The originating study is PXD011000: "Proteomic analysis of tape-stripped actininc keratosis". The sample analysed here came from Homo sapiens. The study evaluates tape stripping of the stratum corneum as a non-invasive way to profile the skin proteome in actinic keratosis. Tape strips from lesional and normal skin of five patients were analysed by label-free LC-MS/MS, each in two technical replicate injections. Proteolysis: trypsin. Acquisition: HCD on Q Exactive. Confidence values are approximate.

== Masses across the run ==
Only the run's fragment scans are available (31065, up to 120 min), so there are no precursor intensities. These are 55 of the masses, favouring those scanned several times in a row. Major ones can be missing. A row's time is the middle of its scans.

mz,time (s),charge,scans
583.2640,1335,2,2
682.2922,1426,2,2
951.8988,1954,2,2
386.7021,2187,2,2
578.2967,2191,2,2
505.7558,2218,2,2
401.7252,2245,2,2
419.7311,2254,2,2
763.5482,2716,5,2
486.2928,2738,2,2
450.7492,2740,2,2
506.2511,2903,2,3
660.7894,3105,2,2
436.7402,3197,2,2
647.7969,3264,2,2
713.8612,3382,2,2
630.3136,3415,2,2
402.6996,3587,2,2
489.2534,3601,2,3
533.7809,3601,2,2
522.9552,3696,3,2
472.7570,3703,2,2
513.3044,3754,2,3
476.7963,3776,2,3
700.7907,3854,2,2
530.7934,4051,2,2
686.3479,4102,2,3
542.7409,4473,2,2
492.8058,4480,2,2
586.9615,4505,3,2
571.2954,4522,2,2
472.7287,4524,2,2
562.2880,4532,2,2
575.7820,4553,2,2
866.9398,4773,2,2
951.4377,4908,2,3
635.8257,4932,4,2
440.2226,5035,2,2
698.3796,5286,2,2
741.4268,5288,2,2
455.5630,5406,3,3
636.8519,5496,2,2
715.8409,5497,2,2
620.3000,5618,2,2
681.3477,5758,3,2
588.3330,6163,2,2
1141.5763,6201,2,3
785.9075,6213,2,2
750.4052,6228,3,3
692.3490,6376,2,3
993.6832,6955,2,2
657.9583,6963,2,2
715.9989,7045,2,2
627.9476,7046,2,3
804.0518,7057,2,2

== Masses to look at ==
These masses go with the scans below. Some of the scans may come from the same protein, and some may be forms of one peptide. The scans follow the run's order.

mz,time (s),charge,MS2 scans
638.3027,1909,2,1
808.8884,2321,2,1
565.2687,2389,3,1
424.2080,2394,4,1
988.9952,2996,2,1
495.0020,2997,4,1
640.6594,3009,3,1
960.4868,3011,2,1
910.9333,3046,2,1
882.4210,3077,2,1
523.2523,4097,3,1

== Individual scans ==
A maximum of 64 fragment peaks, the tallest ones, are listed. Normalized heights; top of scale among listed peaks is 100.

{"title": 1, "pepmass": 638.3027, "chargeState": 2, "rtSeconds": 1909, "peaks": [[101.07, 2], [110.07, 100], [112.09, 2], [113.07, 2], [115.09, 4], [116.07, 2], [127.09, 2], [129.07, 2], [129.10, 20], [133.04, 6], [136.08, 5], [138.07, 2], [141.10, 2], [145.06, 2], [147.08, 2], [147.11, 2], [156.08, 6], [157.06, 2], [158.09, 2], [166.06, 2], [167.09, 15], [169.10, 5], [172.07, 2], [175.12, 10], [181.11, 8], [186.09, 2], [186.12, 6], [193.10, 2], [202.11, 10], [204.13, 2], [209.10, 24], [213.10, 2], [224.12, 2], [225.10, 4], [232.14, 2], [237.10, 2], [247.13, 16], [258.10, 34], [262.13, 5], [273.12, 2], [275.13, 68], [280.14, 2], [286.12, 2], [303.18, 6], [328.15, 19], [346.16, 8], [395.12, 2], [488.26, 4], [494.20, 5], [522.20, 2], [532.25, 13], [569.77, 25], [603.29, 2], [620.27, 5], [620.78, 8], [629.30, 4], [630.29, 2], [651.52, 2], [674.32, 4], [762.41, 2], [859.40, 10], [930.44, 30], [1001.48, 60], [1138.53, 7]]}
Candidate sequences:
1. HHAAGQAGNEAGR | 99%
Fragment assignments:
175.12 → y1
232.14 → y2
303.18 → y3
603.29 → y6
674.32 → y7
859.40 → y9
930.44 → y10
1001.48 → y11
1138.53 → y12
569.77 → y12(2+)
275.13 → b2
346.16 → b3
158.09 → y1-NH3
328.15 → b3-H2O
247.13 → a2
629.30 → precursor-H2O(2+)
129.07 → int AG
172.07 → int GN
181.11 → int HA-CO
186.09 → int GQ
209.10 → int HA
280.14 → int HAA
101.07 → Imm-Q
110.07 → Imm-H
112.09 → Imm-R-NH3

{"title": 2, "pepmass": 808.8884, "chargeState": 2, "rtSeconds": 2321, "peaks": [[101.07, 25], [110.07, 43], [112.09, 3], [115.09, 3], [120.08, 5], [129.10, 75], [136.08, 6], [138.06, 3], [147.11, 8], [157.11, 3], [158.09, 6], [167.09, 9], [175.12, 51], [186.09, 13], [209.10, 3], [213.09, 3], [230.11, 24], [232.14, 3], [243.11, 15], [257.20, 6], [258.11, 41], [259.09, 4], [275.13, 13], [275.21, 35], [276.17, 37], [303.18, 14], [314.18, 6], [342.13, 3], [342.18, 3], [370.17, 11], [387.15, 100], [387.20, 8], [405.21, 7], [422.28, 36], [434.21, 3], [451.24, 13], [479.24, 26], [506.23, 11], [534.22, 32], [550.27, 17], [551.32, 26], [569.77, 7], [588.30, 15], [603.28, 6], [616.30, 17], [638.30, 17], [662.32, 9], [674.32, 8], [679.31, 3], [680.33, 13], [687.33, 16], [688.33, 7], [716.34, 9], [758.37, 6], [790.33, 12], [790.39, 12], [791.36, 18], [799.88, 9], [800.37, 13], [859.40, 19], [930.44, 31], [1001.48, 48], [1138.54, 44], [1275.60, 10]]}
Relative to scan 1, the neutral mass is about 341.17 Da heavier. The peaks in common include that scan's y3, y6, y7, y9, y10, y11, y12 and y12(2+). Shifted by that mass: scan 1's b2 to 616.30 (b6 here), b3 to 687.33 (b7 here).
Candidate sequences:
1. GQGVHHAAGQAGNEAGR | 99%
Fragment assignments:
175.12 → y1
232.14 → y2
303.18 → y3
603.28 → y6
674.32 → y7
859.40 → y9
930.44 → y10
1001.48 → y11
1138.54 → y12
569.77 → y12(2+)
1275.60 → y13
638.30 → y13(2+)
716.34 → y15(2+)
186.09 → b2
243.11 → b3
342.18 → b4
479.24 → b5
616.30 → b6
687.33 → b7
758.37 → b8
157.11 → y1-H2O
679.31 → y14-NH3(2+)
158.09 → a2
314.18 → a4
451.24 → a5
588.30 → a6
799.88 → precursor-H2O(2+)
800.37 → precursor-NH3(2+)
258.11 → int EAG
101.07 → Imm-Q
110.07 → Imm-H
112.09 → Imm-R-NH3

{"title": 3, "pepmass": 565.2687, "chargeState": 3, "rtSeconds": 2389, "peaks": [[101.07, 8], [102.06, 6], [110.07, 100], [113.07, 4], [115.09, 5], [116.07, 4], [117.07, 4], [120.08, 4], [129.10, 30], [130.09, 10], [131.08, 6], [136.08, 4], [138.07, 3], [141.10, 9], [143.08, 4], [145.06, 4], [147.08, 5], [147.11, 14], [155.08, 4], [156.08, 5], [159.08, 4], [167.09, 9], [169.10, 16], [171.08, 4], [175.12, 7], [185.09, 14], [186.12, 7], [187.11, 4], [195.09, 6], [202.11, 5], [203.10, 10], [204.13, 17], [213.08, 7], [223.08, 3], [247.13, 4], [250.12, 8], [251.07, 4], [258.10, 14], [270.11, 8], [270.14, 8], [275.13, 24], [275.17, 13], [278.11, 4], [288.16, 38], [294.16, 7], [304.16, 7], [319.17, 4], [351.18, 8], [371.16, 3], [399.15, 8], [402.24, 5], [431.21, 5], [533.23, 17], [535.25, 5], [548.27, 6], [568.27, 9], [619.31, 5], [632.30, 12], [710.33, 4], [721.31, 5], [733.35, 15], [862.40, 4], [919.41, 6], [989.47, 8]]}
Candidate sequences:
1. HHGVHHGANQAGSEAGK | 98%
Fragment assignments:
147.11 → y1
204.13 → y2
275.17 → y3
548.27 → y6
619.31 → y7
989.47 → y11
632.30 → y13(2+)
710.33 → y15(2+)
275.13 → b2
138.07 → b2(2+)
431.21 → b4
568.27 → b5
129.10 → y1-H2O
130.09 → y1-NH3
186.12 → y2-H2O
187.11 → y2-NH3
247.13 → a2
294.16 → int HGV
101.07 → Imm-Q
102.06 → Imm-E
110.07 → Imm-H

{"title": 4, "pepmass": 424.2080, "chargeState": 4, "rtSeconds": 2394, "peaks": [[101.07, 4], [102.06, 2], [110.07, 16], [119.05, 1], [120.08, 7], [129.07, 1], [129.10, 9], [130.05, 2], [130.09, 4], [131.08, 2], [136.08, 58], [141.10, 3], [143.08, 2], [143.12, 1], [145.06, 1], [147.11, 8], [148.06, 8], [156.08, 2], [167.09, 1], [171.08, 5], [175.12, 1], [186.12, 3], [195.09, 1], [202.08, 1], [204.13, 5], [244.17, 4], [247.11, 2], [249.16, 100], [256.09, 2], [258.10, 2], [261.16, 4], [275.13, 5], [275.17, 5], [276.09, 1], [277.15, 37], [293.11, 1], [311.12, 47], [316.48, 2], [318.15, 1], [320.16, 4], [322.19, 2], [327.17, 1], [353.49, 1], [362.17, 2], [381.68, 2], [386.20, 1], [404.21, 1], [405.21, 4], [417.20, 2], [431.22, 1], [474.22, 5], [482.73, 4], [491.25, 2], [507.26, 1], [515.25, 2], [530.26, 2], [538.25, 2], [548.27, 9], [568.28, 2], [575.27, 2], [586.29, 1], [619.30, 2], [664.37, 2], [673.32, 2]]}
Same neutral mass as scan 3, at another charge and at about the same time. Shared peaks include that scan's b2, b4, b5, y1, y2, y3, y6 and y7.
Candidate sequences:
1. HHGVHHGANQAGSEAGK | 90%
Fragment assignments:
147.11 → y1
204.13 → y2
275.17 → y3
404.21 → y4
491.25 → y5
548.27 → y6
619.30 → y7
275.13 → b2
431.22 → b4
568.28 → b5
381.68 → b7(2+)
417.20 → b8(2+)
474.22 → b9(2+)
316.48 → b9(3+)
538.25 → b10(2+)
129.10 → y1-H2O
130.09 → y1-NH3
186.12 → y2-H2O
386.20 → y4-H2O
530.26 → y6-H2O
101.07 → Imm-Q
102.06 → Imm-E
110.07 → Imm-H

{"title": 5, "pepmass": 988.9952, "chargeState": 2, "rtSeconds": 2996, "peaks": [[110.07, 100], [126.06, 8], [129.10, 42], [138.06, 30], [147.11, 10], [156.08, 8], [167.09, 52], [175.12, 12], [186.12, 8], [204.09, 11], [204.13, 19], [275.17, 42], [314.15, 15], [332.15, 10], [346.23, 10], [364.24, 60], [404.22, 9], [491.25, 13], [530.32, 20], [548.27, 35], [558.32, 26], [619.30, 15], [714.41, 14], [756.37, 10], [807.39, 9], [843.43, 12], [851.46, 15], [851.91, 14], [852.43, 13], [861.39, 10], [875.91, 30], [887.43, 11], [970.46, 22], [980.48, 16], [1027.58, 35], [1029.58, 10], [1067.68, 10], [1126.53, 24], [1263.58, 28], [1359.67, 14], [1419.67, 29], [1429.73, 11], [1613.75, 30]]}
Against scan 4, this peptide measures about 283.17 Da heavier. Shared peaks include scan 4's y1, y2, y3, y4, y5, y6 and y7. Moved by the same mass: that scan's b4 to 714.41 (b6 here), b5 to 851.46 (b7 here).
Candidate sequences:
1. LIHH(cam)GVHHGANQAGSEAGK | 75%
2. another sequence or form | 25%
Fragment assignments:
147.11 → y1
204.13 → y2
275.17 → y3
404.22 → y4
491.25 → y5
548.27 → y6
619.30 → y7
1126.53 → y12
1263.58 → y13
1419.67 → y15
1613.75 → y16
807.39 → y16(2+)
875.91 → y17(2+)
364.24 → b3
558.32 → b4
714.41 → b6
851.46 → b7
1429.73 → b13
851.91 → b16(2+)
887.43 → b17(2+)
129.10 → y1-H2O
186.12 → y2-H2O
346.23 → b3-H2O
530.32 → a4
980.48 → precursor-NH3(2+)
314.15 → int ANQ
332.15 → int HH(cam)
110.07 → Imm-H

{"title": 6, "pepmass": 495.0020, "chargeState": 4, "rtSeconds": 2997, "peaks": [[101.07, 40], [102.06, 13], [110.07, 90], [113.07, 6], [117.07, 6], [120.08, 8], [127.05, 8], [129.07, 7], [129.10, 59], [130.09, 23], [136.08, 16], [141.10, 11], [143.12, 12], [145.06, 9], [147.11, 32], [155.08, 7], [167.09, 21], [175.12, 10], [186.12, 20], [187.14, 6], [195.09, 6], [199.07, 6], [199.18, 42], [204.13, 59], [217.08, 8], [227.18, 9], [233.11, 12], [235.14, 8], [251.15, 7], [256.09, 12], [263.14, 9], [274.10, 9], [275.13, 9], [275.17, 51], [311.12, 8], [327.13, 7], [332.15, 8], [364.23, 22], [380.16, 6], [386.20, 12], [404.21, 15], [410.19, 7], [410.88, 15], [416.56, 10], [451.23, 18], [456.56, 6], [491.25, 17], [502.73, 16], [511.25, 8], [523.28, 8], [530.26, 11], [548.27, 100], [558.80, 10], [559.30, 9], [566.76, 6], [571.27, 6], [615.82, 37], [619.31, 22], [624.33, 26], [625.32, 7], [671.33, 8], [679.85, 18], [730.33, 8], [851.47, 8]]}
Candidate sequences:
1. LIHHGVH(cam)HGANQAGSEAGK | 45%
2. LIHH(cam)GVHHGANQAGSEAGK | 10%
3. LIHHGVHH(cam)GANQAGSEAGK | 10%
4. another sequence or form | 35%
The fragments leave the site open.
Fragment assignments (first sequence):
147.11 → y1
204.13 → y2
275.17 → y3
404.21 → y4
491.25 → y5
548.27 → y6
619.31 → y7
227.18 → b2
364.23 → b3
251.15 → b4(2+)
851.47 → b7
523.28 → b9(2+)
615.82 → b11(2+)
410.88 → b11(3+)
679.85 → b12(2+)
129.10 → y1-H2O
130.09 → y1-NH3
186.12 → y2-H2O
386.20 → y4-H2O
530.26 → y6-H2O
730.33 → y8-NH3
671.33 → b12-NH3(2+)
199.18 → a2
117.07 → int GS-CO
127.05 → int GS-H2O
129.07 → int GA
145.06 → int GS
167.09 → int HG-CO
195.09 → int HG
199.07 → int SE-H2O
217.08 → int SE
256.09 → int GSE-H2O
274.10 → int GSE
275.13 → int HH
332.15 → int H(cam)H
101.07 → Imm-Q
102.06 → Imm-E
110.07 → Imm-H

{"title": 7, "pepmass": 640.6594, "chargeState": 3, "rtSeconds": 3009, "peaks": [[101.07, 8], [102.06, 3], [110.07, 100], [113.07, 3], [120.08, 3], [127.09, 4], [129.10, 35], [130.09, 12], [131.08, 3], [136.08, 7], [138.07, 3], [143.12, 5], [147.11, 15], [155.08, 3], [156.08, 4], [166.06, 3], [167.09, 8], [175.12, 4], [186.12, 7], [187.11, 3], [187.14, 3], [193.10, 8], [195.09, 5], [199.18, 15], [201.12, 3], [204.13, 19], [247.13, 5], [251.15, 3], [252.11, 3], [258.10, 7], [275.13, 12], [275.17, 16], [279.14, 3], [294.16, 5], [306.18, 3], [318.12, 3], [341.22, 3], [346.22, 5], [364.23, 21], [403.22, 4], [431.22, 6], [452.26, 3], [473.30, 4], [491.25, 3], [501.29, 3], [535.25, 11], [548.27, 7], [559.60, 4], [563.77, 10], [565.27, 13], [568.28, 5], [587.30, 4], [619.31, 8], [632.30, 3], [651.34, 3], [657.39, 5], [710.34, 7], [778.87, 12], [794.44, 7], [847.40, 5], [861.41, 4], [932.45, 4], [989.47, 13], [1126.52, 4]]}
Compared with scan 4, the neutral mass is about 226.15 Da heavier. Recurring here: scan 4's y1, y2, y3, y5, y6 and y7. Shifted by that mass, divided by the ion's charge: scan 4's b5 to 794.44 (b7 here), b10(2+) to 651.34 (b12(2+) here).
Candidate sequences:
1. LIHHGVHHGANQAGSEAGK | 99%
Fragment assignments:
147.11 → y1
204.13 → y2
275.17 → y3
491.25 → y5
548.27 → y6
619.31 → y7
861.41 → y9
932.45 → y10
989.47 → y11
1126.52 → y12
563.77 → y12(2+)
632.30 → y13(2+)
710.34 → y15(2+)
778.87 → y16(2+)
847.40 → y17(2+)
565.27 → y17(3+)
364.23 → b3
501.29 → b4
251.15 → b4(2+)
657.39 → b6
794.44 → b7
651.34 → b12(2+)
129.10 → y1-H2O
130.09 → y1-NH3
186.12 → y2-H2O
187.11 → y2-NH3
346.22 → b3-H2O
199.18 → a2
473.30 → a4
167.09 → int HG-CO
195.09 → int HG
247.13 → int HH-CO
275.13 → int HH
294.16 → int HGV
431.22 → int HHGV
101.07 → Imm-Q
102.06 → Imm-E
110.07 → Imm-H

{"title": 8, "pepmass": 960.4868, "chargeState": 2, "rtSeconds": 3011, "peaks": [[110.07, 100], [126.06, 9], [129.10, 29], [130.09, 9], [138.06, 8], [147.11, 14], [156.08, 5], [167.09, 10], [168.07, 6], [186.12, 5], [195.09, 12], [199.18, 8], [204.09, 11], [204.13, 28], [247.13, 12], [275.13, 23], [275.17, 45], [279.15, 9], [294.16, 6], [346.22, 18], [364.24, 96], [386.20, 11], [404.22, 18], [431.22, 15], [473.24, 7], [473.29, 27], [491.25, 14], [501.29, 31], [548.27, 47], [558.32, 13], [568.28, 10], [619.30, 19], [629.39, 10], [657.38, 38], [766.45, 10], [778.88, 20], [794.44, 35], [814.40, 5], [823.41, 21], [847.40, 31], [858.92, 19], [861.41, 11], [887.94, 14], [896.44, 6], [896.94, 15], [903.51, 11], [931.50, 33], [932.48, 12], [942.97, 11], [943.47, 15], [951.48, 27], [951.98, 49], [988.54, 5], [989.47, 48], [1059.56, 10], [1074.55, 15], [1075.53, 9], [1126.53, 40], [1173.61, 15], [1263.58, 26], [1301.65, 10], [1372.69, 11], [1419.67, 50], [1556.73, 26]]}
Same neutral mass as scan 7, in a different charge state and at about the same time. Recurring here: that scan's y5, y6, y7, y9, y11, y12, y16(2+) and y17(2+).
Candidate sequences:
1. LIHHGVHHGANQAGSEAGK | 99%
Fragment assignments:
147.11 → y1
204.13 → y2
275.17 → y3
404.22 → y4
491.25 → y5
548.27 → y6
619.30 → y7
861.41 → y9
989.47 → y11
1126.53 → y12
1263.58 → y13
1419.67 → y15
1556.73 → y16
778.88 → y16(2+)
847.40 → y17(2+)
364.24 → b3
501.29 → b4
558.32 → b5
657.38 → b6
794.44 → b7
931.50 → b8
988.54 → b9
1059.56 → b10
1173.61 → b11
1301.65 → b12
1372.69 → b13
823.41 → b16(2+)
858.92 → b17(2+)
129.10 → y1-H2O
130.09 → y1-NH3
186.12 → y2-H2O
386.20 → y4-H2O
473.24 → y5-H2O
346.22 → b3-H2O
814.40 → b16-H2O(2+)
199.18 → a2
629.39 → a6
766.45 → a7
903.51 → a8
951.48 → precursor-H2O(2+)
951.98 → precursor-NH3(2+)
167.09 → int HG-CO
195.09 → int HG
247.13 → int HH-CO
275.13 → int HH
294.16 → int HGV
431.22 → int HHGV
110.07 → Imm-H

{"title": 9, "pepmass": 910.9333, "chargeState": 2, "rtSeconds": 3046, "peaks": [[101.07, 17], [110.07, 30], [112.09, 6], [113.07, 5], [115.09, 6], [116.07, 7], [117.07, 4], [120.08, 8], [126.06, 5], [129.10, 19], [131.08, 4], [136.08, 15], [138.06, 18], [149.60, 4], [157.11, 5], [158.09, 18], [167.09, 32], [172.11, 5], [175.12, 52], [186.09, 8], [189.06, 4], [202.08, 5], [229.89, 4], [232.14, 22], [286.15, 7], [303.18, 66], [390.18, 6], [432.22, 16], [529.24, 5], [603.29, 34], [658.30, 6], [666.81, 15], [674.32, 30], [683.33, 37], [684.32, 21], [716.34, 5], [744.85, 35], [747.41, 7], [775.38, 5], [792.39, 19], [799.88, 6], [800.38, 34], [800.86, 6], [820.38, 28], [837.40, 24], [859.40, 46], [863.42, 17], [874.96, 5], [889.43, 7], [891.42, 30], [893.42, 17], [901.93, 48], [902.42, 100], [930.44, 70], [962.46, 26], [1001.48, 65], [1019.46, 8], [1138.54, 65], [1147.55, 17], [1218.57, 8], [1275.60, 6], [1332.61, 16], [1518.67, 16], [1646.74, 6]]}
Candidate sequences: no confident match

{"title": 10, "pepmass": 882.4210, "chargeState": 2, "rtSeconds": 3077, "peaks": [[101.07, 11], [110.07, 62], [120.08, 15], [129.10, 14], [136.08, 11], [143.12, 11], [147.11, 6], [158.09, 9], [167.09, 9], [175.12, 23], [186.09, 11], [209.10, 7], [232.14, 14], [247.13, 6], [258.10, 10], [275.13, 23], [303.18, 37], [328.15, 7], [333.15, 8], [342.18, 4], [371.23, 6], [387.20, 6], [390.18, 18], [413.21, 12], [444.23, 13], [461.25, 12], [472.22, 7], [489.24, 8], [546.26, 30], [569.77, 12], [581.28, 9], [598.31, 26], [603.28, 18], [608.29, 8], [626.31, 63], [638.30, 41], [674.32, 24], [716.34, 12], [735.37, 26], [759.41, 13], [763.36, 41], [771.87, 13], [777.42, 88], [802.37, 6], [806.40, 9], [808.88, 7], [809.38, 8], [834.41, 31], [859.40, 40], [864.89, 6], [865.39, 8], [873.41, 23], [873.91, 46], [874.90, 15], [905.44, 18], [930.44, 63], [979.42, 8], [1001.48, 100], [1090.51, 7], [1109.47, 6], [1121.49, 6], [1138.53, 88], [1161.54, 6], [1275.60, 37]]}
Compared with scan 2, this peptide measures about 147.07 Da heavier. The peaks in common include scan 2's y9, y10, y11, y12, y12(2+), y13, y13(2+) and y15(2+). Moved by the same mass: that scan's b2 to 333.15 (b3 here), b3 to 390.18 (b4 here), b4 to 489.24 (b5 here), b5 to 626.31 (b6 here), b6 to 763.36 (b7 here).
Candidate sequences:
1. FGQGVHHAAGQAGNEAGR | 99%
Fragment assignments:
175.12 → y1
232.14 → y2
303.18 → y3
546.26 → y5
603.28 → y6
674.32 → y7
802.37 → y8
859.40 → y9
930.44 → y10
1001.48 → y11
1138.53 → y12
569.77 → y12(2+)
1275.60 → y13
638.30 → y13(2+)
716.34 → y15(2+)
808.88 → y17(2+)
333.15 → b3
390.18 → b4
489.24 → b5
626.31 → b6
763.36 → b7
834.41 → b8
905.44 → b9
1090.51 → b11
1161.54 → b12
581.28 → b12(2+)
158.09 → y1-NH3
1121.49 → y12-NH3
771.87 → y16-NH3(2+)
472.22 → b5-NH3
608.29 → b6-H2O
461.25 → a5
598.31 → a6
735.37 → a7
806.40 → a8
873.41 → precursor-H2O(2+)
873.91 → precursor-NH3(2+)
186.09 → int GQ
209.10 → int HA
247.13 → int HH-CO
275.13 → int HH
342.18 → int GQGV
101.07 → Imm-Q
110.07 → Imm-H
120.08 → Imm-F
809.38 → y17(2+) isotope

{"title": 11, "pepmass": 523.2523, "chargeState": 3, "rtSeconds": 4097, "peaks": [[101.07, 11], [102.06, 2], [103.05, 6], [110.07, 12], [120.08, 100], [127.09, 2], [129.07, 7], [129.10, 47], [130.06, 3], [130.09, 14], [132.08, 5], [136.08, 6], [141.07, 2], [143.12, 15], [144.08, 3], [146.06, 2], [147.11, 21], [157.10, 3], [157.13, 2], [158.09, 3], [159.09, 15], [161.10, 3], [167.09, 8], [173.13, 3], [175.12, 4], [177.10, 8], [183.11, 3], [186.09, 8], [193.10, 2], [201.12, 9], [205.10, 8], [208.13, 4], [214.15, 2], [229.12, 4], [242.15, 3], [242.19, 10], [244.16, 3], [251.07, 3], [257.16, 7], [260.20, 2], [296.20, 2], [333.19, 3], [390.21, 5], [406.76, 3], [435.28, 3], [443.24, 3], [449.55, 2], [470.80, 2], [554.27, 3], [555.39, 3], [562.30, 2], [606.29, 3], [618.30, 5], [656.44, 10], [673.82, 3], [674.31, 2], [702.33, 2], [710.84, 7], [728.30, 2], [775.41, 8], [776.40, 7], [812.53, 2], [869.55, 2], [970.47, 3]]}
Candidate sequences:
1. FGQGAHH(cam)GLSEGWK | 70%
2. another sequence or form | 30%
Fragment assignments:
147.11 → y1
333.19 → y2
390.21 → y3
606.29 → y5
776.40 → y7
970.47 → y8
554.27 → y9(2+)
618.30 → y11(2+)
710.84 → y13(2+)
205.10 → b2
129.10 → y1-H2O
130.09 → y1-NH3
673.82 → y12-NH3(2+)
177.10 → a2
129.07 → int GA
158.09 → int GQ-CO
173.13 → int LS-CO
183.11 → int LS-H2O
186.09 → int GQ
201.12 → int LS
101.07 → Imm-Q
102.06 → Imm-E
110.07 → Imm-H
120.08 → Imm-F
159.09 → Imm-W

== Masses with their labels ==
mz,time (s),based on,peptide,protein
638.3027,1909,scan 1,HHAAGQAGNEAGR,SBSN
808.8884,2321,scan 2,GQGVHHAAGQAGNEAGR,SBSN
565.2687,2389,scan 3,HHGVHHGANQAGSEAGK,SBSN
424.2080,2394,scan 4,HHGVHHGANQAGSEAGK,SBSN
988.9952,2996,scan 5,LIHH(cam)GVHHGANQAGSEAGK (uncertain),"SBSN, if the peptide is right"
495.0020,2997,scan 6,LIHHGVH(cam)HGANQAGSEAGK (only a guess),"SBSN, if the peptide is right"
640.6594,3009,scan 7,LIHHGVHHGANQAGSEAGK,SBSN
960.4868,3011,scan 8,LIHHGVHHGANQAGSEAGK,SBSN
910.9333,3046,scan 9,unknown,-
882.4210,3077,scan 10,FGQGVHHAAGQAGNEAGR,SBSN
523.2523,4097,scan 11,FGQGAHH(cam)GLSEGWK (uncertain),"SBSN, if the peptide is right"

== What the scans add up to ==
- Scans 1, 2, 3, 4, 7, 8 and 10: 5 peptides of Suprabasin (SBSN, Q6UWP8). These scans cover residues 133-151 and 170-187 of its 590 residues. Scans 5, 6 and 11 may belong here too.